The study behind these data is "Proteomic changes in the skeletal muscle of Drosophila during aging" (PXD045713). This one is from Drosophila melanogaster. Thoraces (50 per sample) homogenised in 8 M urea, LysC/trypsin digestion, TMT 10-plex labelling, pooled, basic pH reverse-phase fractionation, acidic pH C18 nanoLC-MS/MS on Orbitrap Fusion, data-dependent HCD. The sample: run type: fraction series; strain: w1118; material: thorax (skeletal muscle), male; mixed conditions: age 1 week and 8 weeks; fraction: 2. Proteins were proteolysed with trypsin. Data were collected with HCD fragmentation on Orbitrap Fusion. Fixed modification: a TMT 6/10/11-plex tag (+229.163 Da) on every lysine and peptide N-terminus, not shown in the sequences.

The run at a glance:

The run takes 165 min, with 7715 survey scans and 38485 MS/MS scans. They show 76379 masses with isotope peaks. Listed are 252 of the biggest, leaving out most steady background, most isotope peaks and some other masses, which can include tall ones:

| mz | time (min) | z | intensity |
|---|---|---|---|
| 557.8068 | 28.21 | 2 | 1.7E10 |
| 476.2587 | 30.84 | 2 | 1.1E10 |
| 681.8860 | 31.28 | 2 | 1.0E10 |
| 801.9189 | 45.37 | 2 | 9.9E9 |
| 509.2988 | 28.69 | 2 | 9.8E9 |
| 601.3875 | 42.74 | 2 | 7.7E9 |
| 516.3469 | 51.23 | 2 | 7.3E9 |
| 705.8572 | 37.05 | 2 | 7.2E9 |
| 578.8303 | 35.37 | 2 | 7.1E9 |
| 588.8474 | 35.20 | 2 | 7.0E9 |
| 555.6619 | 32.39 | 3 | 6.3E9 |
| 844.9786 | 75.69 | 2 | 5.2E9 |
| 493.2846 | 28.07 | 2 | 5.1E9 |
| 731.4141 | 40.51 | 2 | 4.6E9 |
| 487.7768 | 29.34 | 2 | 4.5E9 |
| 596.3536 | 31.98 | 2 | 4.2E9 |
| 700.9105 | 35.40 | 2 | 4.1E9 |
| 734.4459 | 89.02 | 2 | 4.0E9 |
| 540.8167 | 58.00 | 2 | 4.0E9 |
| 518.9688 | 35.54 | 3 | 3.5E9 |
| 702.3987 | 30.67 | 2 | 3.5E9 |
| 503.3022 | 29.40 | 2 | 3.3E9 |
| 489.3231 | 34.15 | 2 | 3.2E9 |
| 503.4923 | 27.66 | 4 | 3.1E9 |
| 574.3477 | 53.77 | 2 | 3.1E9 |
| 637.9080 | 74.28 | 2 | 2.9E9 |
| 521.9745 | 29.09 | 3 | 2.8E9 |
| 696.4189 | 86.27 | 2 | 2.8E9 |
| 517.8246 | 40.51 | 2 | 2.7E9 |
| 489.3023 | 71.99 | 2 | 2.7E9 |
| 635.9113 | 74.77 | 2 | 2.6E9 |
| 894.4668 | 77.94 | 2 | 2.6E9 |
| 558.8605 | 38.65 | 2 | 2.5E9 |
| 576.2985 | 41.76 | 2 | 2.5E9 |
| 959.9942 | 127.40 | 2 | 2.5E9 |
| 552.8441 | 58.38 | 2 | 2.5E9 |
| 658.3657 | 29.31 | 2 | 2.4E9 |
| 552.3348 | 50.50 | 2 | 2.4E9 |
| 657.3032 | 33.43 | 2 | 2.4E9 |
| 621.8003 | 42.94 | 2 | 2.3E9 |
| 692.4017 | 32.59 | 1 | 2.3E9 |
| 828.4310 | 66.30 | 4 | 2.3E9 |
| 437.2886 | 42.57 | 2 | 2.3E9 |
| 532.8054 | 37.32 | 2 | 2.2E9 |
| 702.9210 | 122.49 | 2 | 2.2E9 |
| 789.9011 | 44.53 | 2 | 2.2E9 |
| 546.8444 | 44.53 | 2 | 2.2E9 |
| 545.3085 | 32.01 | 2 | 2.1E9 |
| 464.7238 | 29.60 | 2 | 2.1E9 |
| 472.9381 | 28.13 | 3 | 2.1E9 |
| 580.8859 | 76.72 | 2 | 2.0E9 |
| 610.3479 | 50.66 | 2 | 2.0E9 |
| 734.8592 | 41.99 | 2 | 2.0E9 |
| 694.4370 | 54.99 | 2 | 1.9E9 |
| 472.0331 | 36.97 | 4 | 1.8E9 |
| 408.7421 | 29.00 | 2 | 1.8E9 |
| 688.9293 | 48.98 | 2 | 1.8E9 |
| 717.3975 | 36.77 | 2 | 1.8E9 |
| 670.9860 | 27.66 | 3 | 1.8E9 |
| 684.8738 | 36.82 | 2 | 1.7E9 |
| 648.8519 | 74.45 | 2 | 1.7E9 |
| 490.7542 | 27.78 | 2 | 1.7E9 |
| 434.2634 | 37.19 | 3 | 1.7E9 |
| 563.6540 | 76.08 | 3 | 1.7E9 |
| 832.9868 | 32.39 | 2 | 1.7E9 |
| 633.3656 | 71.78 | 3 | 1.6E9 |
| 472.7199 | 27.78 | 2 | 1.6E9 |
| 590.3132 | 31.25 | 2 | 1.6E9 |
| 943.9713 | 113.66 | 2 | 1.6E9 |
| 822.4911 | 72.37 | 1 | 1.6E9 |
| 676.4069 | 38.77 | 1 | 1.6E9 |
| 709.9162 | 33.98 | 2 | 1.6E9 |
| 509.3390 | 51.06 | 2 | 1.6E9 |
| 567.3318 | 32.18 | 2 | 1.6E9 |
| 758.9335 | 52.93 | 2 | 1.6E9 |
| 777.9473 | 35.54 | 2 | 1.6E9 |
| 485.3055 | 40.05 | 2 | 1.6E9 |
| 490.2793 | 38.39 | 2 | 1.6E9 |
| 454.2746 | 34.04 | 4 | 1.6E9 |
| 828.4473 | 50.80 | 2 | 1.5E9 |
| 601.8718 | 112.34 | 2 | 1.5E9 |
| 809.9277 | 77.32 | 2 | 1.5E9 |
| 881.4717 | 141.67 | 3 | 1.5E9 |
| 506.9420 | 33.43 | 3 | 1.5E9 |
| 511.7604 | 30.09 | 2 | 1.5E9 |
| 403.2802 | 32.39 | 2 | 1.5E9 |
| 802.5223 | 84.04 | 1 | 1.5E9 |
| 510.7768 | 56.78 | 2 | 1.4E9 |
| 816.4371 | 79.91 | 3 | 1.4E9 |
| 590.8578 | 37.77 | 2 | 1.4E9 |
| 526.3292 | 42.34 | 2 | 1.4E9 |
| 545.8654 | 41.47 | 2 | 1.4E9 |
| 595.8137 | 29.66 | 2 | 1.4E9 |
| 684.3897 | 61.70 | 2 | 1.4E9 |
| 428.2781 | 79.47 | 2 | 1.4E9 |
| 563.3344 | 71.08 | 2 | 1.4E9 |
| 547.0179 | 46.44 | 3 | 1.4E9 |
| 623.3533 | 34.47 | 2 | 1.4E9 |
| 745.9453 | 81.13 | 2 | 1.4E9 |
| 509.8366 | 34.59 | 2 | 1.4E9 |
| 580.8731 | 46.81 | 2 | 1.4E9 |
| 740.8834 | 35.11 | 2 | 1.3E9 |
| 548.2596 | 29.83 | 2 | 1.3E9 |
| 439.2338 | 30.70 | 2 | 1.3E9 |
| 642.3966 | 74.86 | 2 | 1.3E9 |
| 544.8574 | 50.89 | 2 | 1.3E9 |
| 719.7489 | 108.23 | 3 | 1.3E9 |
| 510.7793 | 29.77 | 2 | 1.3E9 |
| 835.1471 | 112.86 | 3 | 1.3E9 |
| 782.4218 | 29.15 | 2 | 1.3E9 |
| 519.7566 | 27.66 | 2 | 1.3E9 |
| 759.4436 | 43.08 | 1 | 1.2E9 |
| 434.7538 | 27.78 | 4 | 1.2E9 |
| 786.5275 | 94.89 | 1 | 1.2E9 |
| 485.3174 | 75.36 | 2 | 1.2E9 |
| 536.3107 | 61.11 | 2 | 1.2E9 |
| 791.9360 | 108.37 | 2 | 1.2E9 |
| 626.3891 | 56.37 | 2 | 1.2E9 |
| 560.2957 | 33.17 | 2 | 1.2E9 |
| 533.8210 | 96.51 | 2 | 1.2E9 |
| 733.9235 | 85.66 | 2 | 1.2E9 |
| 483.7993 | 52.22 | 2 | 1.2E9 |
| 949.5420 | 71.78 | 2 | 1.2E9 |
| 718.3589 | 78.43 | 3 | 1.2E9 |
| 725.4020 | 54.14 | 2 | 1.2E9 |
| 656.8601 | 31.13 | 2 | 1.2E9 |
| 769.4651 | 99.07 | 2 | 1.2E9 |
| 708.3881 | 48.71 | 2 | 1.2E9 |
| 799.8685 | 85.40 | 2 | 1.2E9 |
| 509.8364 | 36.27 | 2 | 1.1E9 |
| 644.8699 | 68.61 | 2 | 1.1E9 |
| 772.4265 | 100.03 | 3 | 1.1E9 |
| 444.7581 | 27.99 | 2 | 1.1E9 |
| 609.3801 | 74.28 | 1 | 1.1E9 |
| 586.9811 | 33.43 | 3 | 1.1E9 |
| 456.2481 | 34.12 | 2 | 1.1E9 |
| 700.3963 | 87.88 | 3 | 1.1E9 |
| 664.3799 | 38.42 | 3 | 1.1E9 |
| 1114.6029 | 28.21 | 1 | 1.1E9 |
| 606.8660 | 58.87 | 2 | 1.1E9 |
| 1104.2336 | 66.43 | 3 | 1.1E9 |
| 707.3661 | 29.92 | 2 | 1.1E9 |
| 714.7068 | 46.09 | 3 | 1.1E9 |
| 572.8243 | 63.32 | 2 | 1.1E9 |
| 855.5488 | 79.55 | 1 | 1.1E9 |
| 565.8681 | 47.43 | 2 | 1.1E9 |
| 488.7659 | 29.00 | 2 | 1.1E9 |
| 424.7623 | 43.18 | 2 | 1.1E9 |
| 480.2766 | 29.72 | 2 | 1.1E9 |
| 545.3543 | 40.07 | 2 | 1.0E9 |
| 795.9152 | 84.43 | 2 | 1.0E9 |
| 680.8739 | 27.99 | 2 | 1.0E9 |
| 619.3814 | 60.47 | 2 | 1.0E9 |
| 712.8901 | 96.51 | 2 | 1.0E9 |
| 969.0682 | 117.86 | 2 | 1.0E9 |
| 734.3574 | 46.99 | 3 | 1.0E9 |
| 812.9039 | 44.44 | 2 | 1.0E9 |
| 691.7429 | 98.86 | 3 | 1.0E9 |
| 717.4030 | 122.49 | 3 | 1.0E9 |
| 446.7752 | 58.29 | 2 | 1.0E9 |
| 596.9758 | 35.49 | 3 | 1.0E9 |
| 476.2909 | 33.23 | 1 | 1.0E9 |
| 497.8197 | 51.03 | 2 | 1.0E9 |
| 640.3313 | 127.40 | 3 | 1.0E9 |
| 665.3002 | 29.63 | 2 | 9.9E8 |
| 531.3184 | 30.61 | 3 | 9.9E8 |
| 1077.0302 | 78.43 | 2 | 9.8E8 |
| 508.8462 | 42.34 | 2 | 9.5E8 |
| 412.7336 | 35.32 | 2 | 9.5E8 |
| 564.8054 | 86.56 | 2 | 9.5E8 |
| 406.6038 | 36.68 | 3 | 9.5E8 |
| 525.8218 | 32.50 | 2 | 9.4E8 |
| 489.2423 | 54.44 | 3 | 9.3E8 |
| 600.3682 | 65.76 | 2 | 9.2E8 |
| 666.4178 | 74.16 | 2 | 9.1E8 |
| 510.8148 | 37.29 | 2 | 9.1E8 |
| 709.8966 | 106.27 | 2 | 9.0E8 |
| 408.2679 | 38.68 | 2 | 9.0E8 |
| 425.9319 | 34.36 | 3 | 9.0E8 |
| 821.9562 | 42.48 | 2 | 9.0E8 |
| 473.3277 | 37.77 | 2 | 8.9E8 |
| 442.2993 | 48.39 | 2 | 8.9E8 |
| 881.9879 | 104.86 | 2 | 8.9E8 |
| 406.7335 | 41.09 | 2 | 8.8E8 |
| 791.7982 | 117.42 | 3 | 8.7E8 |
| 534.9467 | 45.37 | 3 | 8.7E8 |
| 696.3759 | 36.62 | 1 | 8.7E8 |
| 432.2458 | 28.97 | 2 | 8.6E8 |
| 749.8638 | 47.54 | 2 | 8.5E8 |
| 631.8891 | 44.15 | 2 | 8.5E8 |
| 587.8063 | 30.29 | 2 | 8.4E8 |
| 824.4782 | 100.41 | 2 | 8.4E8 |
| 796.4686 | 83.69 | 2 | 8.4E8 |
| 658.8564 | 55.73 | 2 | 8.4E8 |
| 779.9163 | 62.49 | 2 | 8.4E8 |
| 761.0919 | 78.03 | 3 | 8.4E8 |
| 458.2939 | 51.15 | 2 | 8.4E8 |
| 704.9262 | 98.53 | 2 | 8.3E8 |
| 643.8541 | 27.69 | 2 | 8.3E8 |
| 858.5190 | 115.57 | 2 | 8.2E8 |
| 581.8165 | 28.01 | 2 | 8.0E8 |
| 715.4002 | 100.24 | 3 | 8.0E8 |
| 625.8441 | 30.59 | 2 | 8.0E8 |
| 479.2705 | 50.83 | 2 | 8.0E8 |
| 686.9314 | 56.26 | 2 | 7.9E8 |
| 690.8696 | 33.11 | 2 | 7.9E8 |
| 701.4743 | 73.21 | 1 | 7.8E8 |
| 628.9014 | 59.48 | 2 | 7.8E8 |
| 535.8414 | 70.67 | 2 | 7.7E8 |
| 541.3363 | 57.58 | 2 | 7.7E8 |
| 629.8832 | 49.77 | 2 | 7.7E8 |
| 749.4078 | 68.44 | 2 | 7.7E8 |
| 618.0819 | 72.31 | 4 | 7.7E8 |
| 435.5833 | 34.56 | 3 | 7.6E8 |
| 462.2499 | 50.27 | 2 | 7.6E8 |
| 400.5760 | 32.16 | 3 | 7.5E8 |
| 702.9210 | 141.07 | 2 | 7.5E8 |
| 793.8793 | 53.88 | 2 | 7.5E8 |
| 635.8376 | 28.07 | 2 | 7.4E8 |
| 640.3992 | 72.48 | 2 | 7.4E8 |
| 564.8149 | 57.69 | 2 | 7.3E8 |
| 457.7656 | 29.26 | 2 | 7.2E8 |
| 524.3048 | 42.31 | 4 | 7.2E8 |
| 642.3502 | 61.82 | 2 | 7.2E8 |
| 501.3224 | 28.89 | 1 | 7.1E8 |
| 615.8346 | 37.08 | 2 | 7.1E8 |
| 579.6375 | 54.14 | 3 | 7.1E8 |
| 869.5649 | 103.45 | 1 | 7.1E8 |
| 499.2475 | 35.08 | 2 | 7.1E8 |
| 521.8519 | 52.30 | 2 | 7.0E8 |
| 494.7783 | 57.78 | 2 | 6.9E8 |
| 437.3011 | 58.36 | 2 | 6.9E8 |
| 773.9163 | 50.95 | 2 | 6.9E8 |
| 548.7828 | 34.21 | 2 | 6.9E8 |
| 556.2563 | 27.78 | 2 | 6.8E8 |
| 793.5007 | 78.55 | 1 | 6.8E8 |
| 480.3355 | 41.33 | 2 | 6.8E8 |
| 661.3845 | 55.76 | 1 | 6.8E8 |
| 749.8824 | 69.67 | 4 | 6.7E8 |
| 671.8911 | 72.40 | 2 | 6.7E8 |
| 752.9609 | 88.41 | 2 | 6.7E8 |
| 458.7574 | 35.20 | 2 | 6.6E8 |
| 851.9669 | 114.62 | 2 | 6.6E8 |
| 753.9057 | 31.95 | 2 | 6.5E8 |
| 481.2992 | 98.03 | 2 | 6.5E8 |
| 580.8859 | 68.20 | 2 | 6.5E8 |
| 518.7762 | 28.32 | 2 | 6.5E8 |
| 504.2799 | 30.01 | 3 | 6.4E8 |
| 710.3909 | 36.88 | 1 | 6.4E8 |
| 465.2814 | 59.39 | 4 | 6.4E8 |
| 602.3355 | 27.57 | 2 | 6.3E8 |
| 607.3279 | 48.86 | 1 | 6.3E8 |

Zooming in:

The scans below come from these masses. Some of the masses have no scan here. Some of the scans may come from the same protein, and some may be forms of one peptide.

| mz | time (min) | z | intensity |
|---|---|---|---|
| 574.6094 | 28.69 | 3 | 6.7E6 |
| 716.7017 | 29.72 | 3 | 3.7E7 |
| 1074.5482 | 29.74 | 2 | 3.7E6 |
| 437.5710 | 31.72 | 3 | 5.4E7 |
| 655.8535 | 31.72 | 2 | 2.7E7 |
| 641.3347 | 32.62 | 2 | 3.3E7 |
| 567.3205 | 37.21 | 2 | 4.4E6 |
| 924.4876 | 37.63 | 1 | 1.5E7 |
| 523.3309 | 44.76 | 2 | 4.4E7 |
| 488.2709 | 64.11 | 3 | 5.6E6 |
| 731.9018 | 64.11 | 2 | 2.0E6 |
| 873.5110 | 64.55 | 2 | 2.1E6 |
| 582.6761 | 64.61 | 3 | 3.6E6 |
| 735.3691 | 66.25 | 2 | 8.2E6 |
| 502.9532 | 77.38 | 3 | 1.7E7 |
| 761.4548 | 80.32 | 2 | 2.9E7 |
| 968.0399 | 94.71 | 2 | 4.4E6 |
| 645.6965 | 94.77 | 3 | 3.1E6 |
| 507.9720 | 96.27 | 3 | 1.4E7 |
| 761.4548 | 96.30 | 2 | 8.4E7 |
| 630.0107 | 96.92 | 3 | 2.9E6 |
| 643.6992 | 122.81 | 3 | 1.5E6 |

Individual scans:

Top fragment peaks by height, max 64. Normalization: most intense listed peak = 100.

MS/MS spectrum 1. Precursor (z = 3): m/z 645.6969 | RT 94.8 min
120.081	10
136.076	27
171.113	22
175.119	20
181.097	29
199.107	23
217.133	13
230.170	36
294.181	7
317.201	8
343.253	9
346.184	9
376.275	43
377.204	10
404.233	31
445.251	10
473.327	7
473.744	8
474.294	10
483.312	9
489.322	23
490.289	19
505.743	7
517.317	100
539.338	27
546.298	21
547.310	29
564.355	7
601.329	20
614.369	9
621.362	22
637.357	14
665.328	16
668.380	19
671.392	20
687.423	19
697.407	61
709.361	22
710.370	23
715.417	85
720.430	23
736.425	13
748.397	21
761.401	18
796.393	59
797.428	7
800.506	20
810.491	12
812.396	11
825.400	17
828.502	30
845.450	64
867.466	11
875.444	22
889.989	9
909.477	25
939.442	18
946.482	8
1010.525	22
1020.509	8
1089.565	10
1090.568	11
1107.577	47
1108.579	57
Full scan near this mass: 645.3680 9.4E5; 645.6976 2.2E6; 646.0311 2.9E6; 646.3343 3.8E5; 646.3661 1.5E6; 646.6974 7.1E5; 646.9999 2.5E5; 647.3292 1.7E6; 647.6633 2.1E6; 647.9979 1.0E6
Peak identities: 175.119 (y1 +R); 346.184 (y3 +GN); 445.251 (y4 +V); 546.298 (y5 +T); 709.361 (y6 +Y); 796.393 (y7 +S); 909.477 (y8 +I); 1010.525 (y9 +T); 1107.577 (y10 +P); 317.201 (b1 +S); 404.233 (b2 +S); 517.317 (b3 +L); 614.369 (b4 +P); 715.417 (b5 +T); 828.502 (b6 +I); 1089.565 (y10-H2O); 697.407 (b5-H2O); 810.491 (b6-H2O); 489.322 (a3); 687.423 (a5); 800.506 (a6); 171.113 (PT-CO internal); 181.097 (PT-H2O internal); 199.107 (PT internal); 136.076 (imm(Y)); 230.170 (cleaved tag); 1090.568 (y10-H2O+i); 1108.579 (y10+i)
Call: SSLPTIPTISYTVGNR
Confidence in the match: 99%
Not ruled out: none close

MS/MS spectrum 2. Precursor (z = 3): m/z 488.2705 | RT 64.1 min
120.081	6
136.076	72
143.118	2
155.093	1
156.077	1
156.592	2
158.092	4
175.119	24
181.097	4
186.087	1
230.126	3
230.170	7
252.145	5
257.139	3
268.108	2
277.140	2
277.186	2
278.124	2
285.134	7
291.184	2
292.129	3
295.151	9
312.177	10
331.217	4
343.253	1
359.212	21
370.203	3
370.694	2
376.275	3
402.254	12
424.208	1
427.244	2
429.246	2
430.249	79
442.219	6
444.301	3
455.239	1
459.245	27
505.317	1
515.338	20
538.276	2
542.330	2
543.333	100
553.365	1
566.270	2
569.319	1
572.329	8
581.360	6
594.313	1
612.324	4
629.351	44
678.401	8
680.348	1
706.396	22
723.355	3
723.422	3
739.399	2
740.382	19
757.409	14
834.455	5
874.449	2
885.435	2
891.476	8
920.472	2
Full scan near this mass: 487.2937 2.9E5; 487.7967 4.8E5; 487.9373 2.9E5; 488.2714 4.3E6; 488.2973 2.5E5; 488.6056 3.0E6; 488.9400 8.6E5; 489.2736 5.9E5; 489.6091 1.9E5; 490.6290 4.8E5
Peak identities: 175.119 (y1 +R); 312.177 (y2 +H); 156.592 (y2^2); 459.245 (y3 +F); 230.126 (y3^2); 572.329 (y4 +I); 629.351 (y5 +G); 757.409 (y6 +Q); 920.472 (y7 +Y); 359.212 (b1 +E); 430.249 (b2 +A); 543.333 (b3 +L); 706.396 (b4 +Y); 834.455 (b5 +Q); 891.476 (b6 +G); 158.092 (y1-NH3); 295.151 (y2-NH3); 442.219 (y3-NH3); 612.324 (y5-NH3); 740.382 (y6-NH3); 370.694 (y6-NH3^2); 874.449 (b6-NH3); 331.217 (a1); 402.254 (a2); 515.338 (a3); 678.401 (a4); 186.087 (QG internal); 257.139 (FH-CO internal); 285.134 (FH internal); 292.129 (YQ internal); 455.239 (GIFH internal); 120.081 (imm(F)); 136.076 (imm(Y)); 230.170 (cleaved tag)
Call: EALYQGIFHR
Confidence in the match: 99%
Not ruled out: none close

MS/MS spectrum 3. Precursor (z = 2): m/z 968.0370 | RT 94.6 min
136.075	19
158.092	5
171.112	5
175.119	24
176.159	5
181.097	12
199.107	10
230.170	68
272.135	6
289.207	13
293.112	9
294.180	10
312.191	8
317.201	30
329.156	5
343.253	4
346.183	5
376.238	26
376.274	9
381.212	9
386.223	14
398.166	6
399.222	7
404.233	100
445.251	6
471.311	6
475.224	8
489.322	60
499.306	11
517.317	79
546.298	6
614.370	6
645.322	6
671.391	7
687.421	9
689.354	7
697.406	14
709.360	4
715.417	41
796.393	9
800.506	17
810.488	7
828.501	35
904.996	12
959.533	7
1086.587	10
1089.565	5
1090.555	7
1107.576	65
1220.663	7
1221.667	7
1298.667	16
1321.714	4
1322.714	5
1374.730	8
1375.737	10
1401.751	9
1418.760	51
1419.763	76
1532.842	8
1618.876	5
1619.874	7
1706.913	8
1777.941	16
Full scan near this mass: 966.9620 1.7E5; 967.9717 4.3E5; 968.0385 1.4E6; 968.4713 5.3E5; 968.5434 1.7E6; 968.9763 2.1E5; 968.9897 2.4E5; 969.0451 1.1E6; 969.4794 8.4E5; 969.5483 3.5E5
The same neutral mass as scan 1, in a different charge state and at about the same time. Recurring here: that scan's b6, y1, y3, y4, y5, y6, y7 and y10.
Peak identities: 175.119 (y1 +R); 346.183 (y3 +GN); 445.251 (y4 +V); 546.298 (y5 +T); 709.360 (y6 +Y); 796.393 (y7 +S); 1107.576 (y10 +PTI); 1220.663 (y11 +I); 1321.714 (y12 +T); 1418.760 (y13 +P); 1618.876 (y15 +SL); 317.201 (b1 +S); 404.233 (b2 +S); 517.317 (b3 +L); 614.370 (b4 +P); 715.417 (b5 +T); 828.501 (b6 +I); 158.092 (y1-NH3); 272.135 (y2-NH3); 329.156 (y3-NH3); 1089.565 (y10-H2O); 1090.555 (y10-NH3); 386.223 (b2-H2O); 499.306 (b3-H2O); 697.406 (b5-H2O); 810.488 (b6-H2O); 289.207 (a1); 376.238 (a2); 489.322 (a3); 687.421 (a5); 800.506 (a6); 959.533 (precursor-NH3^2); 171.112 (PT-CO internal); 181.097 (PT-H2O internal); 199.107 (PT internal); 294.180 (LPT-H2O internal); 312.191 (LPT internal); 399.222 (SLPT internal); 136.075 (imm(Y)); 230.170 (cleaved tag); 1221.667 (y11+i); 1322.714 (y12+i); 1419.763 (y13+i); 1619.874 (y15+i)
Call: SSLPTIPTISYTVGNR
Confidence in the match: 99%
Not ruled out: none close

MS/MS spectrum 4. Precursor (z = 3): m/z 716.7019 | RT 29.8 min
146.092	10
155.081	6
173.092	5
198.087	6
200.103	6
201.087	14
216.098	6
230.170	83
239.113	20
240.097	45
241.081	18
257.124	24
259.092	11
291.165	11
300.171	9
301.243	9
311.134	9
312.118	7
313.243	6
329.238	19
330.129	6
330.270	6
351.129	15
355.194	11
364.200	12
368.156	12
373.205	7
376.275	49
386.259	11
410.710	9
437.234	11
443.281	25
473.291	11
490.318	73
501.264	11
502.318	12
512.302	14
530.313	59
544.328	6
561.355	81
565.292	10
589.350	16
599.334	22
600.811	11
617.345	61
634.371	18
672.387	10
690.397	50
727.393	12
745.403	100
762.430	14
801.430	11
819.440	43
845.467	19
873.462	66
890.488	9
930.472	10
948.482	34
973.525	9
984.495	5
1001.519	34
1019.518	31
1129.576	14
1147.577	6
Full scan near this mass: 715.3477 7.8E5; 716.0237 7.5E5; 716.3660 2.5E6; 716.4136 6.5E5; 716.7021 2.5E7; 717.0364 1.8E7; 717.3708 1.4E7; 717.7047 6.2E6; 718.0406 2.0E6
Peak identities: 376.275 (y1 +K); 490.318 (y2 +N); 561.355 (y3 +A); 690.397 (y4 +E); 819.440 (y5 +E); 948.482 (y6 +E); 1019.518 (y7 +A); 1147.577 (y8 +Q); 329.238 (b1 +V); 386.259 (b2 +G); 443.281 (b3 +G); 530.313 (b4 +S); 617.345 (b5 +S); 745.403 (b6 +Q); 873.462 (b7 +Q); 1001.519 (b8 +Q); 1129.576 (b9 +Q); 473.291 (y2-NH3); 544.328 (y3-NH3); 672.387 (y4-H2O); 801.430 (y5-H2O); 930.472 (y6-H2O); 565.292 (y8-H2O^2); 512.302 (b4-H2O); 599.334 (b5-H2O); 727.393 (b6-H2O); 984.495 (b8-NH3); 301.243 (a1); 502.318 (a4); 589.350 (a5); 845.467 (a7); 973.525 (a8); 173.092 (AE-CO internal); 198.087 (SQ-H2O internal); 200.103 (QA internal); 201.087 (AE internal); 216.098 (SQ internal); 241.081 (EE-H2O internal); 257.124 (QQ internal); 259.092 (EE internal); 312.118 (AEE-H2O internal); 330.129 (AEE internal); 230.170 (cleaved tag)
Call: VGGSSQQQQAEEEANK
Confidence in the match: 99%
Not ruled out: none close

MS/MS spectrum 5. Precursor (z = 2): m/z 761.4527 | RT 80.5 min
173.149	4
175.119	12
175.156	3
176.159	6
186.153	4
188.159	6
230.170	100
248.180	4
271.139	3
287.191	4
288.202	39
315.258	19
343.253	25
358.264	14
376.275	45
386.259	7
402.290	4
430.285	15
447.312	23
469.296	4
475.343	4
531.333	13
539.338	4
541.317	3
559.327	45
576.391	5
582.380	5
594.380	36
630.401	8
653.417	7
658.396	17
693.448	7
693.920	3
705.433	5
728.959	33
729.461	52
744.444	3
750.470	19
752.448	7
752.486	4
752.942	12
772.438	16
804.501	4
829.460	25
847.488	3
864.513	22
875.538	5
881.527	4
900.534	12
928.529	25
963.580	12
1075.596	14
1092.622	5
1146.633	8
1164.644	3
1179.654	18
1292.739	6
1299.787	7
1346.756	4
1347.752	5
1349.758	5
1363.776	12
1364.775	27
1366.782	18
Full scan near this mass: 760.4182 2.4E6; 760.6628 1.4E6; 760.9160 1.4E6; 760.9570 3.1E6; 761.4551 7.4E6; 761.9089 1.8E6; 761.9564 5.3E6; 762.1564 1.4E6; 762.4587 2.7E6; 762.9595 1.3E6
Peak identities: 376.275 (y1 +K); 447.312 (y2 +A); 594.380 (y3 +F); 693.448 (y4 +V); 750.470 (y5 +G); 864.513 (y6 +N); 963.580 (y7 +V); 1092.622 (y8 +E); 1179.654 (y9 +S); 343.253 (b1 +L); 430.285 (b2 +S); 559.327 (b3 +E); 658.396 (b4 +V); 772.438 (b5 +N); 829.460 (b6 +G); 928.529 (b7 +V); 1075.596 (b8 +F); 1146.633 (b9 +A); 358.264 (y1-H2O); 847.488 (y6-NH3); 541.317 (b3-H2O); 315.258 (a1); 402.290 (a2); 531.333 (a3); 630.401 (a4); 744.444 (a5); 900.534 (a7); 752.448 (precursor-H2O^2); 752.942 (precursor-NH3^2); 271.139 (VNG internal); 230.170 (cleaved tag)
Call: LSEVNGVFAK
Confidence in the match: 99%
Not ruled out: none close
Looks chimeric with: GVM[+15.9949]LAVETVK, charge 2, m/z 760.96; its peaks: 386.259 (b2); 475.343 (y2); 576.391 (y3); 705.433 (y4); 804.501 (y5); 875.538 (y6)

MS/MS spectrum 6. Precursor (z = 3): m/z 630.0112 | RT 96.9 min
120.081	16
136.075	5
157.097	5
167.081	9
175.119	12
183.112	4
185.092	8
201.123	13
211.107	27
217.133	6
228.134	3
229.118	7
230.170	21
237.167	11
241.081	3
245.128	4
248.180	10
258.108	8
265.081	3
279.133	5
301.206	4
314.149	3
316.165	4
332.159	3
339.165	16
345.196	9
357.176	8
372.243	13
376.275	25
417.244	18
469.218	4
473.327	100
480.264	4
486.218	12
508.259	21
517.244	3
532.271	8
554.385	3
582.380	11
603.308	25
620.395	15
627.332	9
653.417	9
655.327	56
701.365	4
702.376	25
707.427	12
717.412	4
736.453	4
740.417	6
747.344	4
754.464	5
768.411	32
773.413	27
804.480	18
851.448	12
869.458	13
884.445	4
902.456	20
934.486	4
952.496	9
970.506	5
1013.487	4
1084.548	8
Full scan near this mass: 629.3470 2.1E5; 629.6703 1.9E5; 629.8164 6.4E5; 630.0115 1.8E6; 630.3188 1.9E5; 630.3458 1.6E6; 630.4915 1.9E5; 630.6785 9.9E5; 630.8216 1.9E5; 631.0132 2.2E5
Peak identities: 376.275 (y1 +K); 473.327 (y2 +P); 237.167 (y2^2); 620.395 (y3 +F); 707.427 (y4 +S); 804.480 (y5 +P); 345.196 (b1 +D); 508.259 (b2 +Y); 655.327 (b3 +F); 768.411 (b4 +L); 869.458 (b5 +T); 970.506 (b6 +T); 1084.548 (b7 +N); 851.448 (b5-H2O); 952.496 (b6-H2O); 480.264 (a2); 627.332 (a3); 740.417 (a4); 157.097 (PS-CO internal); 167.081 (PS-H2O internal); 185.092 (PS internal); 217.133 (FP-CO internal); 245.128 (FP internal); 314.149 (PSF-H2O internal); 332.159 (PSF internal); 120.081 (imm(F)); 136.075 (imm(Y)); 230.170 (cleaved tag)
Call: DYFLTTNPSFPK
Confidence in the match: 99%
Not ruled out: none close

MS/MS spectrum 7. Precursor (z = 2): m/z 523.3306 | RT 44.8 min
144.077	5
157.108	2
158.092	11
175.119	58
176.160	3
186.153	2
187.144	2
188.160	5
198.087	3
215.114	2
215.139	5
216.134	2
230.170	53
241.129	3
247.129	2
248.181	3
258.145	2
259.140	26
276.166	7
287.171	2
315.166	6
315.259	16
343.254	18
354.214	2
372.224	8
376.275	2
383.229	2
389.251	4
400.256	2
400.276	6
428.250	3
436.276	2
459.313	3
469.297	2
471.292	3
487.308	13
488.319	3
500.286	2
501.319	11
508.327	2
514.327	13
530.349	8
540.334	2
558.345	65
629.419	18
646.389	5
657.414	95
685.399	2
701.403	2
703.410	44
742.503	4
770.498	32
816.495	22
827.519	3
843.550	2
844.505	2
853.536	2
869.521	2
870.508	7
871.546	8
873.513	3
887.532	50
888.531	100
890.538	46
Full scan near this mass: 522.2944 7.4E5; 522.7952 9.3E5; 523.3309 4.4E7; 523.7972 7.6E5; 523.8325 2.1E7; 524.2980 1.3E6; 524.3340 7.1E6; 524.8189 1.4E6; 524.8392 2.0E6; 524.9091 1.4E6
Peak identities: 175.119 (y1 +R); 276.166 (y2 +T); 389.251 (y3 +I); 488.319 (y4 +V); 646.389 (y6 +SA); 703.410 (y7 +G); 343.254 (b1 +L); 400.276 (b2 +G); 487.308 (b3 +S); 558.345 (b4 +A); 657.414 (b5 +V); 770.498 (b6 +I); 871.546 (b7 +T); 157.108 (y1-H2O); 158.092 (y1-NH3); 259.140 (y2-NH3); 372.224 (y3-NH3); 471.292 (y4-NH3); 685.399 (y7-H2O); 469.297 (b3-H2O); 540.334 (b4-H2O); 853.536 (b7-H2O); 315.259 (a1); 459.313 (a3); 530.349 (a4); 629.419 (a5); 742.503 (a6); 843.550 (a7); 514.327 (precursor-H2O^2); 187.144 (IT-CO internal); 215.139 (IT internal); 258.145 (SAV internal); 315.166 (GSAV internal); 230.170 (cleaved tag)
Call: LGSAVITR
Confidence in the match: 99%
Not ruled out: none close

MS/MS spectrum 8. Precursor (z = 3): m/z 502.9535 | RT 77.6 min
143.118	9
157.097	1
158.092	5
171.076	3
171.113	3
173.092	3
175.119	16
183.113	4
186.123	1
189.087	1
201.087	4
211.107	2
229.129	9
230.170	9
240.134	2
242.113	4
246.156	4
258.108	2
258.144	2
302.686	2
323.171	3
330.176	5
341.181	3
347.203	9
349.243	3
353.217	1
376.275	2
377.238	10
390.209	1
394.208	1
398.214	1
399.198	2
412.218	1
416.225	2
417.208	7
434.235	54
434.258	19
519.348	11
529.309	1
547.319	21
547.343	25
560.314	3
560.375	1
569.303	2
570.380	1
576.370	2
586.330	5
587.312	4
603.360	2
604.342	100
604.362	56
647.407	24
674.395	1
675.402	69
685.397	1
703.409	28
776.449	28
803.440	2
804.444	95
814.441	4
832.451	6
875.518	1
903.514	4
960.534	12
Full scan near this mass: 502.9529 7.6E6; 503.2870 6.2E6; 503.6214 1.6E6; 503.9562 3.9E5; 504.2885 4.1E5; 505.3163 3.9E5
Peak identities: 175.119 (y1 +R); 246.156 (y2 +A); 347.203 (y3 +T); 434.235 (y4 +S); 547.319 (y5 +I); 604.342 (y6 +G); 703.409 (y7 +V); 832.451 (y8 +E); 377.238 (b1 +F); 434.258 (b2 +G); 547.343 (b3 +L); 604.362 (b4 +G); 675.402 (b5 +A); 804.444 (b6 +E); 903.514 (b7 +V); 960.534 (b8 +G); 158.092 (y1-NH3); 229.129 (y2-NH3); 330.176 (y3-NH3); 416.225 (y4-H2O); 417.208 (y4-NH3); 529.309 (y5-H2O); 586.330 (y6-H2O); 587.312 (y6-NH3); 685.397 (y7-H2O); 814.441 (y8-H2O); 349.243 (a1); 519.348 (a3); 576.370 (a4); 647.407 (a5); 776.449 (a6); 875.518 (a7); 143.118 (GL-CO internal); 157.097 (VG internal); 171.076 (ST-H2O internal); 171.113 (GL internal); 173.092 (TA internal); 189.087 (ST internal); 201.087 (AE internal); 240.134 (GIS-H2O internal); 258.108 (GAE internal); 258.144 (GIS internal); 230.170 (cleaved tag)
Call: FGLGAEVGISTAR
Confidence in the match: 99%
Not ruled out: none close

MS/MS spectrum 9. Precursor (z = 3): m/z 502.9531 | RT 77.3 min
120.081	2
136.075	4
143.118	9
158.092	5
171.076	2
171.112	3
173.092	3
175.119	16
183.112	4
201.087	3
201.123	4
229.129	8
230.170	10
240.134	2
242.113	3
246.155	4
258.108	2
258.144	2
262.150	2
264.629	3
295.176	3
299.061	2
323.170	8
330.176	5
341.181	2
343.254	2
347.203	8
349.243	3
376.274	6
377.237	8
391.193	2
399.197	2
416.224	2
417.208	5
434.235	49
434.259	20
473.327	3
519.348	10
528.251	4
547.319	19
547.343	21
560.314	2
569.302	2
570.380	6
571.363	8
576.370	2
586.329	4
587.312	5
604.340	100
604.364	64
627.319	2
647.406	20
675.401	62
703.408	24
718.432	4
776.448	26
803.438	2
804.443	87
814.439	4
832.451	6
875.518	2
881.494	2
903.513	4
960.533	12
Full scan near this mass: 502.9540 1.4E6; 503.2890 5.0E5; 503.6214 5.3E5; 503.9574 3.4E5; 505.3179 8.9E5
The same precursor as scan 8 and at about the same time. Shared peaks include that scan's y1, y2, y3, y4, y5, y6, y7 and y8.
Peak identities: 175.119 (y1 +R); 246.155 (y2 +A); 347.203 (y3 +T); 434.235 (y4 +S); 547.319 (y5 +I); 604.340 (y6 +G); 703.408 (y7 +V); 832.451 (y8 +E); 377.237 (b1 +F); 434.259 (b2 +G); 547.343 (b3 +L); 604.364 (b4 +G); 675.401 (b5 +A); 804.443 (b6 +E); 903.513 (b7 +V); 960.533 (b8 +G); 158.092 (y1-NH3); 229.129 (y2-NH3); 330.176 (y3-NH3); 416.224 (y4-H2O); 417.208 (y4-NH3); 586.329 (y6-H2O); 587.312 (y6-NH3); 814.439 (y8-H2O); 349.243 (a1); 519.348 (a3); 576.370 (a4); 647.406 (a5); 776.448 (a6); 875.518 (a7); 143.118 (GL-CO internal); 171.112 (GL internal); 173.092 (TA internal); 183.112 (IS-H2O internal); 201.087 (AE internal); 201.123 (IS internal); 240.134 (GIS-H2O internal); 258.108 (GAE internal); 258.144 (GIS internal); 120.081 (imm(F)); 230.170 (cleaved tag)
Call: FGLGAEVGISTAR
Confidence in the match: 99%
Not ruled out: none close

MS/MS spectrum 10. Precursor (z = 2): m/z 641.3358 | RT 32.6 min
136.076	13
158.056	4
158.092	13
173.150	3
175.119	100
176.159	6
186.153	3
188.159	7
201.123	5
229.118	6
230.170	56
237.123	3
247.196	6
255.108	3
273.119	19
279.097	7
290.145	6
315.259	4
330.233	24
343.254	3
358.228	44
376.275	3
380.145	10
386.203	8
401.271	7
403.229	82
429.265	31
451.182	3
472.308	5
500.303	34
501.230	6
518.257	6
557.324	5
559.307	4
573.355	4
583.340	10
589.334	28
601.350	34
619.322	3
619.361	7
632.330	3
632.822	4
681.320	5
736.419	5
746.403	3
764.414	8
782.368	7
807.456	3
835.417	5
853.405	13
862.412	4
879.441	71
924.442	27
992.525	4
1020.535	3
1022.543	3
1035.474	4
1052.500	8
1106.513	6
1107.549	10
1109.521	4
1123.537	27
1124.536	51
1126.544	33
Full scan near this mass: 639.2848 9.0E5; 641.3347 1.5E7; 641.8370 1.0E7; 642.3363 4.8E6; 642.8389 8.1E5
Peak identities: 175.119 (y1 +R); 290.145 (y2 +D); 403.229 (y3 +L); 518.257 (y4 +D); 681.320 (y5 +Y); 782.368 (y6 +T); 853.405 (y7 +A); 924.442 (y8 +A); 358.228 (b1 +Q); 429.265 (b2 +A); 500.303 (b3 +A); 601.350 (b4 +T); 764.414 (b5 +Y); 879.441 (b6 +D); 992.525 (b7 +L); 1107.549 (b8 +D); 158.092 (y1-NH3); 273.119 (y2-NH3); 386.203 (y3-NH3); 501.230 (y4-NH3); 583.340 (b4-H2O); 746.403 (b5-H2O); 862.412 (b6-NH3); 330.233 (a1); 401.271 (a2); 472.308 (a3); 573.355 (a4); 736.419 (a5); 632.330 (precursor-H2O^2); 632.822 (precursor-NH3^2); 201.123 (DL-CO internal); 229.118 (DL internal); 279.097 (YD internal); 380.145 (TYD internal); 451.182 (ATYD internal); 136.076 (imm(Y)); 230.170 (cleaved tag)
Call: QAATYDLDR
Confidence in the match: 99%
Not ruled out: none close

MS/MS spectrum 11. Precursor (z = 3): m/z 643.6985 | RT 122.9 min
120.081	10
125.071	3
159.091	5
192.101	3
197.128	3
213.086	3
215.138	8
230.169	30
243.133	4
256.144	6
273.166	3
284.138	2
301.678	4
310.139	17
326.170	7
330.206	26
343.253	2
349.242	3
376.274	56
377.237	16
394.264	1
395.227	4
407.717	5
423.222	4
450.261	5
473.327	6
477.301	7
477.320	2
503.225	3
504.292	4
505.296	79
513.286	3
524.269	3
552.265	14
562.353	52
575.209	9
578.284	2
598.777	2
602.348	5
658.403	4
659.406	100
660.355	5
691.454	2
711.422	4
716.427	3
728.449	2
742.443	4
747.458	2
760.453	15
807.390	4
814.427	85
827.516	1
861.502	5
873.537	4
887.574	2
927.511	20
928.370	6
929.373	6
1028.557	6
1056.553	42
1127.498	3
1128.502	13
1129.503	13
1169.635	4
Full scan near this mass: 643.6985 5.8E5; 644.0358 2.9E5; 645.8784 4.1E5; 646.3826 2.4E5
Peak identities: 376.274 (y1 +K); 562.353 (y2 +W); 659.406 (y3 +P); 330.206 (y3^2); 760.453 (y4 +T); 873.537 (y5 +L); 377.237 (b1 +F); 505.296 (b2 +Q); 602.348 (b3 +P); 814.427 (b5 +PD); 927.511 (b6 +I); 1056.553 (b7 +E); 1169.635 (b8 +L); 273.166 (y2-NH3^2); 742.443 (y4-H2O); 349.242 (a1); 477.301 (a2); 1028.557 (a7); 197.128 (LT-H2O internal); 213.086 (PD internal); 215.138 (LT internal); 243.133 (IE internal); 256.144 (PW-CO internal); 284.138 (PW internal); 310.139 (PPD internal); 326.170 (PDI internal); 423.222 (PPDI internal); 552.265 (PPDIE internal); 120.081 (imm(F)); 159.091 (imm(W)); 230.169 (cleaved tag)
Call: FQPPDIELTPWK
Confidence in the match: 99%
Not ruled out: none close

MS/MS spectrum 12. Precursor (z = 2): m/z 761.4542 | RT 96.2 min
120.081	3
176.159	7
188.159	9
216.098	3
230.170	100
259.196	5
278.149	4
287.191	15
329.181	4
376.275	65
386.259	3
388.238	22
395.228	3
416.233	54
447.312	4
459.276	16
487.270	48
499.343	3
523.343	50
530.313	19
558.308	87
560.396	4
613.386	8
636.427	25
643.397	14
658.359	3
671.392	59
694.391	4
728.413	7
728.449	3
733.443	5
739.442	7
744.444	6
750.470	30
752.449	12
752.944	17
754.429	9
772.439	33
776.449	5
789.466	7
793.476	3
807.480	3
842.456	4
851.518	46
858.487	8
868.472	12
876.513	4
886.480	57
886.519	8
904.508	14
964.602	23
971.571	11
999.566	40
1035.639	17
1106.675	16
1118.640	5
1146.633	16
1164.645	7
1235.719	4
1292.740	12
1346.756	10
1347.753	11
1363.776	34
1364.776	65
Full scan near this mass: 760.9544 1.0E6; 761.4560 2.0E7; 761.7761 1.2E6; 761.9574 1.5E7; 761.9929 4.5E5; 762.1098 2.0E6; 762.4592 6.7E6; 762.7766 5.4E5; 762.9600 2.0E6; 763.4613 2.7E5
Peak identities: 376.275 (y1 +K); 523.343 (y2 +F); 636.427 (y3 +L); 750.470 (y4 +N); 851.518 (y5 +T); 964.602 (y6 +L); 1035.639 (y7 +A); 1106.675 (y8 +A); 1235.719 (y9 +E); 287.191 (b1 +G); 416.233 (b2 +E); 487.270 (b3 +A); 558.308 (b4 +A); 671.392 (b5 +L); 772.439 (b6 +T); 886.480 (b7 +N); 999.566 (b8 +L); 1146.633 (b9 +F); 733.443 (y4-NH3); 754.429 (b6-H2O); 868.472 (b7-H2O); 259.196 (a1); 388.238 (a2); 459.276 (a3); 530.313 (a4); 643.397 (a5); 744.444 (a6); 858.487 (a7); 971.571 (a8); 1118.640 (a9); 752.449 (precursor-H2O^2); 752.944 (precursor-NH3^2); 216.098 (TN internal); 329.181 (LTN internal); 120.081 (imm(F)); 230.170 (cleaved tag)
Call: GEAALTNLFK
Confidence in the match: 99%
Not ruled out: none close

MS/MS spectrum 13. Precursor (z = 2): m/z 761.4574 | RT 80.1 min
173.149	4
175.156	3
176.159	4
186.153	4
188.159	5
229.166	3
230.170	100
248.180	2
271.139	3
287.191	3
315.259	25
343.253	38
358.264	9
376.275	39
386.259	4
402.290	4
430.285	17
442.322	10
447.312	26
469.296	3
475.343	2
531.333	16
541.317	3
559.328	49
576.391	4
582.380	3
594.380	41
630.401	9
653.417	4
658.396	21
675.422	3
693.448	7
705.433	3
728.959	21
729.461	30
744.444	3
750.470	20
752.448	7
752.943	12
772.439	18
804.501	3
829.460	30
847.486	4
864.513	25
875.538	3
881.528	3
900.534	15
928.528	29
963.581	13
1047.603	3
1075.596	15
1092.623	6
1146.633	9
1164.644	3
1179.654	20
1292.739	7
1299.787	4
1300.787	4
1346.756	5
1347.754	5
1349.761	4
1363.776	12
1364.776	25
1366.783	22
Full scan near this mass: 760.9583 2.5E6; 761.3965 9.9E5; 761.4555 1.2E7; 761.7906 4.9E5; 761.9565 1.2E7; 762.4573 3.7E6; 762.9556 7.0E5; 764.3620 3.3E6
Same precursor as scan 5 and at about the same time. Shared peaks include that scan's y2, y3, y4, y5, y6, y7, y8 and y9.
Peak identities: 376.275 (y1 +K); 447.312 (y2 +A); 594.380 (y3 +F); 693.448 (y4 +V); 750.470 (y5 +G); 864.513 (y6 +N); 963.581 (y7 +V); 1092.623 (y8 +E); 1179.654 (y9 +S); 343.253 (b1 +L); 430.285 (b2 +S); 559.328 (b3 +E); 658.396 (b4 +V); 772.439 (b5 +N); 829.460 (b6 +G); 928.528 (b7 +V); 1075.596 (b8 +F); 1146.633 (b9 +A); 358.264 (y1-H2O); 847.486 (y6-NH3); 541.317 (b3-H2O); 315.259 (a1); 402.290 (a2); 531.333 (a3); 630.401 (a4); 744.444 (a5); 900.534 (a7); 1047.603 (a8); 752.448 (precursor-H2O^2); 752.943 (precursor-NH3^2); 271.139 (VNG internal); 230.170 (cleaved tag)
Call: LSEVNGVFAK
Confidence in the match: 99%
Not ruled out: none close
Looks chimeric with: GVM[+15.9949]LAVETVK, charge 2, m/z 760.96; its peaks: 386.259 (b2); 475.343 (y2); 576.391 (y3); 705.433 (y4); 804.501 (y5); 875.538 (y6)

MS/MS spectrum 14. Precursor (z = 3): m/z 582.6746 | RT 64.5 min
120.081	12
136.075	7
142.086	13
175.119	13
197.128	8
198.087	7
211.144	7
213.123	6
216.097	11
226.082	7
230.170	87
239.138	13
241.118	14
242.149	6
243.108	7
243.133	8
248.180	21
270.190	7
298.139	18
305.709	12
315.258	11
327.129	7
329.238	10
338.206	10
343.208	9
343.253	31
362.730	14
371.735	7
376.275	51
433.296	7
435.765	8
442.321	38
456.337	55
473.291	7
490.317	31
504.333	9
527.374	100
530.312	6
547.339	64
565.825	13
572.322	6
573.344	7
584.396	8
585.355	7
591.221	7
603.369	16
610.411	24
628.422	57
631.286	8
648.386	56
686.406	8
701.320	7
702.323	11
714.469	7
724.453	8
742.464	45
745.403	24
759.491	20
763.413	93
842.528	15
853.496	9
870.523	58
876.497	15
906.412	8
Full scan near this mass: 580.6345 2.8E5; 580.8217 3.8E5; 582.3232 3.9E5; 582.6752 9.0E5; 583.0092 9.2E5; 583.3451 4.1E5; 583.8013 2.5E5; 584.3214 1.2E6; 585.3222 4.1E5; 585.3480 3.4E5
Peak identities: 376.275 (y1 +K); 490.317 (y2 +N); 547.339 (y3 +G); 648.386 (y4 +T); 763.413 (y5 +D); 876.497 (y6 +I); 343.253 (b1 +L); 456.337 (b2 +L); 527.374 (b3 +A); 628.422 (b4 +T); 742.464 (b5 +N); 870.523 (b6 +Q); 473.291 (y2-NH3); 530.312 (y3-NH3); 745.403 (y5-H2O); 610.411 (b4-H2O); 724.453 (b5-H2O); 853.496 (b6-NH3); 315.258 (a1); 714.469 (a5); 842.528 (a6); 198.087 (TN-H2O internal); 216.097 (TN internal); 242.149 (QI internal); 243.108 (NQ internal); 230.170 (cleaved tag)
Call: LLATNQIDTGNK
Confidence in the match: 99%
Not ruled out: none close

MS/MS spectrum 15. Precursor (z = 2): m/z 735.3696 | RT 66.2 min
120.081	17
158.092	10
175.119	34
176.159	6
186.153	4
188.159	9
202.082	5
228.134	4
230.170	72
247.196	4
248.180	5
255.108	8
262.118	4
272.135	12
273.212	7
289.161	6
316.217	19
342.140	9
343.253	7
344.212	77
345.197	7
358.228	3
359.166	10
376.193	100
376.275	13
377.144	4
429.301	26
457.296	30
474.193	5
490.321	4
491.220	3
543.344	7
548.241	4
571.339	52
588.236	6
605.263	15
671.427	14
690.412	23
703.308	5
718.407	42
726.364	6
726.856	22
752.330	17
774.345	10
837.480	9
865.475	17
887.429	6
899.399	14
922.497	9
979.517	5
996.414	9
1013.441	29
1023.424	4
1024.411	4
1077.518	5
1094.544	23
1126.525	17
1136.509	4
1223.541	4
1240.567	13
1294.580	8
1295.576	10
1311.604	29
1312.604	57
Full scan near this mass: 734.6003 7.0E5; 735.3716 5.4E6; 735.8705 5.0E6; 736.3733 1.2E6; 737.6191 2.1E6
Peak identities: 175.119 (y1 +R); 289.161 (y2 +N); 376.193 (y3 +S); 491.220 (y4 +D); 548.241 (y5 +G); 605.263 (y6 +G); 752.330 (y7 +F); 899.399 (y8 +F); 1013.441 (y9 +N); 1126.525 (y10 +I); 344.212 (b1 +N); 457.296 (b2 +I); 571.339 (b3 +N); 718.407 (b4 +F); 865.475 (b5 +F); 922.497 (b6 +G); 979.517 (b7 +G); 1094.544 (b8 +D); 158.092 (y1-NH3); 272.135 (y2-NH3); 359.166 (y3-NH3); 474.193 (y4-NH3); 588.236 (y6-NH3); 996.414 (y9-NH3); 1077.518 (b8-NH3); 316.217 (a1); 429.301 (a2); 543.344 (a3); 690.412 (a4); 837.480 (a5); 726.364 (precursor-H2O^2); 726.856 (precursor-NH3^2); 202.082 (SN internal); 228.134 (IN internal); 262.118 (NF internal); 377.144 (FGGD internal); 120.081 (imm(F)); 230.170 (cleaved tag)
Call: NINFFGGDSNR
Confidence in the match: 99%
Not ruled out: none close

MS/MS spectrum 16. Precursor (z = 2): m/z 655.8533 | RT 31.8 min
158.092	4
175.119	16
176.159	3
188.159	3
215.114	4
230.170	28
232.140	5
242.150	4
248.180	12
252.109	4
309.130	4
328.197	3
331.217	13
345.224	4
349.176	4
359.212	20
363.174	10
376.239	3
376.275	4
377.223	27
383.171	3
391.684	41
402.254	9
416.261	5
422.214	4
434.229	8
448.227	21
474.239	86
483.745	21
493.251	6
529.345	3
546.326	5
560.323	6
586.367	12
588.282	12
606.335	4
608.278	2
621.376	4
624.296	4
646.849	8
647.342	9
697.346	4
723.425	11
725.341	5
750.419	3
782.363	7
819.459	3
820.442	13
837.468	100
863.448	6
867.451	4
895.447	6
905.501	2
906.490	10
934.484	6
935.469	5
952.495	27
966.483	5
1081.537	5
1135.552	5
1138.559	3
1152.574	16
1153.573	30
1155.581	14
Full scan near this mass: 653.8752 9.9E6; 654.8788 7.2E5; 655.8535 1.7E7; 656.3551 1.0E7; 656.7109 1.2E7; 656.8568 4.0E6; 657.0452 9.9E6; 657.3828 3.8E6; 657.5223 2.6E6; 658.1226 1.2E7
Peak identities: 175.119 (y1 +R); 232.140 (y2 +G); 345.224 (y3 +L); 416.261 (y4 +A); 529.345 (y5 +L); 586.367 (y6 +G); 723.425 (y7 +H); 837.468 (y8 +N); 952.495 (y9 +D); 359.212 (b1 +E); 474.239 (b2 +D); 588.282 (b3 +N); 725.341 (b4 +H); 782.363 (b5 +G); 391.684 (b5^2); 895.447 (b6 +L); 448.227 (b6^2); 966.483 (b7 +A); 483.745 (b7^2); 158.092 (y1-NH3); 215.114 (y2-NH3); 328.197 (y3-NH3); 820.442 (y8-NH3); 934.484 (y9-H2O); 935.469 (y9-NH3); 383.171 (b5-NH3^2); 331.217 (a1); 697.346 (a4); 867.451 (a6); 646.849 (precursor-H2O^2); 647.342 (precursor-NH3^2); 242.150 (GLA internal); 252.109 (NH internal); 309.130 (NHG internal); 422.214 (NHGL internal); 230.170 (cleaved tag)
Call: EDNHGLALGR
Confidence in the match: 99%
Not ruled out: none close

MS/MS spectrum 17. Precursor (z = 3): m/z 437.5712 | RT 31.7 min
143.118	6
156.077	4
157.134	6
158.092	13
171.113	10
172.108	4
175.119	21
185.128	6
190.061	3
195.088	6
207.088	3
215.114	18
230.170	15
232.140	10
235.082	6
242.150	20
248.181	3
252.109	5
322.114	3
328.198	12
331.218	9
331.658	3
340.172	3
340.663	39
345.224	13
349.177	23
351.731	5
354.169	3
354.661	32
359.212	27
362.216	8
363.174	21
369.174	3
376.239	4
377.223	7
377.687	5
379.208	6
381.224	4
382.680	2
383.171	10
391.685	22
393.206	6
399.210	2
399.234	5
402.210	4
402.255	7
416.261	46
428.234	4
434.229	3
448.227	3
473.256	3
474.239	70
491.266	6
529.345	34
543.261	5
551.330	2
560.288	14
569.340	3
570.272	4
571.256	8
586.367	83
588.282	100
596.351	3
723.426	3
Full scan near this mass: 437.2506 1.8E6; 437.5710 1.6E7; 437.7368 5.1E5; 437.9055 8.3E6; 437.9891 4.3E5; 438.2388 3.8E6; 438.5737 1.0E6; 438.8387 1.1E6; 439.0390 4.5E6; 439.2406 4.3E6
Same neutral mass as scan 16, in a different charge state and at about the same time. The peaks in common include scan 16's b6^2, y1, y2, y3, y4, y5, y6 and y7.
Peak identities: 175.119 (y1 +R); 232.140 (y2 +G); 345.224 (y3 +L); 416.261 (y4 +A); 529.345 (y5 +L); 586.367 (y6 +G); 723.426 (y7 +H); 362.216 (y7^2); 359.212 (b1 +E); 474.239 (b2 +D); 588.282 (b3 +N); 363.174 (b4^2 +H); 391.685 (b5^2 +G); 448.227 (b6^2 +L); 158.092 (y1-NH3); 215.114 (y2-NH3); 328.198 (y3-NH3); 399.234 (y4-NH3); 569.340 (y6-NH3); 570.272 (b3-H2O); 571.256 (b3-NH3); 354.169 (b4-H2O^2); 354.661 (b4-NH3^2); 382.680 (b5-H2O^2); 383.171 (b5-NH3^2); 331.218 (a1); 560.288 (a3); 143.118 (GL-CO internal); 157.134 (LA-CO internal); 171.113 (GL internal); 185.128 (LA internal); 195.088 (HG internal); 242.150 (GLA internal); 252.109 (NH internal); 379.208 (HGLA internal); 230.170 (cleaved tag)
Call: EDNHGLALGR
Confidence in the match: 99%
Not ruled out: none close

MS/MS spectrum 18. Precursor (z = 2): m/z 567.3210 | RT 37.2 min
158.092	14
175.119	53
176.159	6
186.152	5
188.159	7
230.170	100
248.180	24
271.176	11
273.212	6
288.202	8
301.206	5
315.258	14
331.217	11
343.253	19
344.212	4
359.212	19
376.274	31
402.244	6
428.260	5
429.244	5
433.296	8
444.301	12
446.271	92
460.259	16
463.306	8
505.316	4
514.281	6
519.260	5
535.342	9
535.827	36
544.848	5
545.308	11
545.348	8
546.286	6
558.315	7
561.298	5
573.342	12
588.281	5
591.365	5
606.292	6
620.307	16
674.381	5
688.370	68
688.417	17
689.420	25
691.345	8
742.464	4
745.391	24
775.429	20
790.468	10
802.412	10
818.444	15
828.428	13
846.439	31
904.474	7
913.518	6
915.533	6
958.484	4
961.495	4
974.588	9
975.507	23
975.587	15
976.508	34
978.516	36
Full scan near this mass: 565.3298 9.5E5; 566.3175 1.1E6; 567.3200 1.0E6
Peak identities: 175.119 (y1 +R); 288.202 (y2 +L); 446.271 (y4 +GT); 561.298 (y5 +D); 674.381 (y6 +L); 775.429 (y7 +T); 359.212 (b1 +E); 460.259 (b2 +T); 573.342 (b3 +L); 688.370 (b4 +D); 745.391 (b5 +G); 846.439 (b6 +T); 158.092 (y1-NH3); 271.176 (y2-NH3); 428.260 (y4-H2O); 429.244 (y4-NH3); 828.428 (b6-H2O); 331.217 (a1); 545.348 (a3); 818.444 (a6); 558.315 (precursor-H2O^2); 230.170 (cleaved tag)
Call: ETLDGTLR
Confidence in the match: 99%
Not ruled out: none close

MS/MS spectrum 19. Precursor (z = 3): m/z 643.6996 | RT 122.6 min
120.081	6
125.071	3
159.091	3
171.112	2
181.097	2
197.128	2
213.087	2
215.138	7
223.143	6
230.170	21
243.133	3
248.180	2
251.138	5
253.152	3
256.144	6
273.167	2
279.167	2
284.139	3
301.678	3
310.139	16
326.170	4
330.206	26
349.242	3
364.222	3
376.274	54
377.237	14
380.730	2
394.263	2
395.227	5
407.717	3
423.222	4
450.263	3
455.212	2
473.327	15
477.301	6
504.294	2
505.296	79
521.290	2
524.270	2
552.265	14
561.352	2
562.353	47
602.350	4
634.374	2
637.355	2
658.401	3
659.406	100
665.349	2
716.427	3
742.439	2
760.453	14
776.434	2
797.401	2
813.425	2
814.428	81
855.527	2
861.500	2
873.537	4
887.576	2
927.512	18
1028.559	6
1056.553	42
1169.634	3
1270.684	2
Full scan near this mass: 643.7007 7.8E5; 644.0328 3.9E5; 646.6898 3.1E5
Same precursor as scan 11 and at about the same time. Recurring here: that scan's b7, b8, y1, y2, y3, y3^2, y4 and y5.
Peak identities: 376.274 (y1 +K); 562.353 (y2 +W); 659.406 (y3 +P); 330.206 (y3^2); 760.453 (y4 +T); 380.730 (y4^2); 873.537 (y5 +L); 377.237 (b1 +F); 505.296 (b2 +Q); 602.350 (b3 +P); 814.428 (b5 +PD); 927.512 (b6 +I); 1056.553 (b7 +E); 1169.634 (b8 +L); 1270.684 (b9 +T); 273.167 (y2-NH3^2); 742.439 (y4-H2O); 855.527 (y5-H2O); 797.401 (b5-NH3); 349.242 (a1); 477.301 (a2); 1028.559 (a7); 197.128 (LT-H2O internal); 213.087 (PD internal); 215.138 (LT internal); 243.133 (IE internal); 256.144 (PW-CO internal); 284.139 (PW internal); 310.139 (PPD internal); 326.170 (PDI internal); 423.222 (PPDI internal); 455.212 (PDIE internal); 552.265 (PPDIE internal); 665.349 (PPDIEL internal); 120.081 (imm(F)); 159.091 (imm(W)); 230.170 (cleaved tag)
Call: FQPPDIELTPWK
Confidence in the match: 99%
Not ruled out: none close

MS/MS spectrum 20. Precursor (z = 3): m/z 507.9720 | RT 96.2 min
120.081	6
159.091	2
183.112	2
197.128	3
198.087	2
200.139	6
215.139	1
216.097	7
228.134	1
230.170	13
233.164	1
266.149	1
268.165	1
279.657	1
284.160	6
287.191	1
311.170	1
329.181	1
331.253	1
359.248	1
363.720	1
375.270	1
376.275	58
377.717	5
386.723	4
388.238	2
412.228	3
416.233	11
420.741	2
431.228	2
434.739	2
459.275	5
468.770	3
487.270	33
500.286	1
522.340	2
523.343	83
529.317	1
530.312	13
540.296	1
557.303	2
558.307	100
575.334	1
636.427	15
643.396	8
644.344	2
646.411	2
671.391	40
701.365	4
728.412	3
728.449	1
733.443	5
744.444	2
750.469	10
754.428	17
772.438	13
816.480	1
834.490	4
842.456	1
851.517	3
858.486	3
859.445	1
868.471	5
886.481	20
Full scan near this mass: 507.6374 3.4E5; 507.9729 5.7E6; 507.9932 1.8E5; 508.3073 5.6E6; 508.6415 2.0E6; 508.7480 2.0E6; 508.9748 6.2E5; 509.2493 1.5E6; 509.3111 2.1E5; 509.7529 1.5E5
The same neutral mass as scan 12, in a different charge state and at about the same time. Recurring here: scan 12's b5, b6, b7, y1, y2, y3, y4 and y5.
Peak identities: 376.275 (y1 +K); 523.343 (y2 +F); 636.427 (y3 +L); 750.469 (y4 +N); 851.517 (y5 +T); 287.191 (b1 +G); 416.233 (b2 +E); 487.270 (b3 +A); 558.307 (b4 +A); 671.391 (b5 +L); 772.438 (b6 +T); 886.481 (b7 +N); 359.248 (y1-NH3); 733.443 (y4-NH3); 834.490 (y5-NH3); 540.296 (b4-H2O); 754.428 (b6-H2O); 868.471 (b7-H2O); 388.238 (a2); 459.275 (a3); 530.312 (a4); 643.396 (a5); 744.444 (a6); 858.486 (a7); 197.128 (LT-H2O internal); 198.087 (TN-H2O internal); 200.139 (NL-CO internal); 215.139 (LT internal); 216.097 (TN internal); 228.134 (NL internal); 311.170 (LTN-H2O internal); 329.181 (LTN internal); 120.081 (imm(F)); 230.170 (cleaved tag)
Call: GEAALTNLFK
Confidence in the match: 99%
Not ruled out: none close

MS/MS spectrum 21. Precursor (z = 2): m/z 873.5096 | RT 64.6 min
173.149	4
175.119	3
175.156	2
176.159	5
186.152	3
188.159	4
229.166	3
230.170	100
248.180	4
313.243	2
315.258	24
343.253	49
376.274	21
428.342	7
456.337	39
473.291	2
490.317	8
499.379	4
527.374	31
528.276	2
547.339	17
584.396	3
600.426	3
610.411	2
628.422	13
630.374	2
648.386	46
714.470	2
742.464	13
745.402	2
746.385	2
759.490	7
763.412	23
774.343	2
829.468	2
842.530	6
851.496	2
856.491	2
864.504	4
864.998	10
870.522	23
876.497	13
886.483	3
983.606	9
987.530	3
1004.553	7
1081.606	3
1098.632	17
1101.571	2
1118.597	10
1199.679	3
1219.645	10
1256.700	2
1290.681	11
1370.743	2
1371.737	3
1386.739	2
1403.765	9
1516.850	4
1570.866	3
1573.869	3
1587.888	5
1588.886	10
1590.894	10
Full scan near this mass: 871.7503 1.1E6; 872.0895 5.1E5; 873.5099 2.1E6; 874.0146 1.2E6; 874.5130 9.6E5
Same neutral mass as scan 14, at another charge and at about the same time. The peaks in common include scan 14's b5, b6, y1, y2, y3, y4, y5 and y6.
Peak identities: 376.274 (y1 +K); 490.317 (y2 +N); 547.339 (y3 +G); 648.386 (y4 +T); 763.412 (y5 +D); 876.497 (y6 +I); 1004.553 (y7 +Q); 1118.597 (y8 +N); 1219.645 (y9 +T); 1290.681 (y10 +A); 1403.765 (y11 +L); 343.253 (b1 +L); 456.337 (b2 +L); 527.374 (b3 +A); 628.422 (b4 +T); 742.464 (b5 +N); 870.522 (b6 +Q); 983.606 (b7 +I); 1098.632 (b8 +D); 1199.679 (b9 +T); 1256.700 (b10 +G); 1370.743 (b11 +N); 473.291 (y2-NH3); 630.374 (y4-H2O); 745.402 (y5-H2O); 746.385 (y5-NH3); 987.530 (y7-NH3); 1101.571 (y8-NH3); 1386.739 (y11-NH3); 610.411 (b4-H2O); 1081.606 (b8-NH3); 315.258 (a1); 428.342 (a2); 499.379 (a3); 600.426 (a4); 714.470 (a5); 842.530 (a6); 864.504 (precursor-H2O^2); 864.998 (precursor-NH3^2); 230.170 (cleaved tag); 1371.737 (b11+i)
Call: LLATNQIDTGNK
Confidence in the match: 99%
Not ruled out: none close

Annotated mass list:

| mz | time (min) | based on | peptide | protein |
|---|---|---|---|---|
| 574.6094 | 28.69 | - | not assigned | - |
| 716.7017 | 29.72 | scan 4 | VGGSSQQQQAEEEANK | mtd |
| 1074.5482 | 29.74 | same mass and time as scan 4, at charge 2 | VGGSSQQQQAEEEANK | mtd |
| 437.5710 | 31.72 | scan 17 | EDNHGLALGR | P5CS |
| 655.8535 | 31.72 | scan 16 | EDNHGLALGR | P5CS |
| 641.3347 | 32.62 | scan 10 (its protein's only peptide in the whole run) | QAATYDLDR | Ance-4-RA (rests on one peptide) |
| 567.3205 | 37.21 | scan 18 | ETLDGTLR | mbc |
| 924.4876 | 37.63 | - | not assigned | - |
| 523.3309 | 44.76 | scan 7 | LGSAVITR | P5CS |
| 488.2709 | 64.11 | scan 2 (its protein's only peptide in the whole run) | EALYQGIFHR | RE57644p (Q8SYH8) (rests on one peptide) |
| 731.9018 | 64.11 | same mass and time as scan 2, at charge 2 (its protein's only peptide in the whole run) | EALYQGIFHR | RE57644p (Q8SYH8) (rests on one peptide) |
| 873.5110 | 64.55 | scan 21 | LLATNQIDTGNK | mbc |
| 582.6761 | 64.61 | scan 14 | LLATNQIDTGNK | mbc |
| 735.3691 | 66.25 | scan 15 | NINFFGGDSNR | IP13005p (Q4V510) |
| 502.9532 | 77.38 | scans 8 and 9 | FGLGAEVGISTAR | P5CS |
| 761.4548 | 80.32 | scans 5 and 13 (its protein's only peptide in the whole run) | LSEVNGVFAK | homer (rests on one peptide) |
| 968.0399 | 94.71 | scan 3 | SSLPTIPTISYTVGNR | mtd |
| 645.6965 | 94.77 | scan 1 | SSLPTIPTISYTVGNR | mtd |
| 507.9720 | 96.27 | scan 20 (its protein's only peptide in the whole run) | GEAALTNLFK | Sgt1 (rests on one peptide) |
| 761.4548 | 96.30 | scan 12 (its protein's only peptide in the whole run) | GEAALTNLFK | Sgt1 (rests on one peptide) |
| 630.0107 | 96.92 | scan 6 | DYFLTTNPSFPK | mbc |
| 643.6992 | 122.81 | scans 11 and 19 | FQPPDIELTPWK | IP13005p (Q4V510) |

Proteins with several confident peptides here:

- Scans 1, 3 and 4: 2 peptides of Oxidation resistance protein 1 (mtd, A0A0B4K620). These scans cover residues 319-334 and 430-445 of its 1344 residues.
- Scans 6, 14, 18 and 21: 3 peptides of Myoblast city, isoform B (mbc, A0A0B4K7Q6). These scans cover residues 103-114, 144-155 and 378-385 of its 2008 residues.
- Scans 7, 8, 9, 16 and 17: 3 peptides of Delta-1-pyrroline-5-carboxylate synthase (P5CS, Q9VNW6). These scans cover residues 63-80 and 719-731 of its 776 residues.
- Scans 11, 15 and 19: 2 peptides of IP13005p (CG10339, Q4V510). These scans cover residues 78-89 and 225-235 of its 612 residues.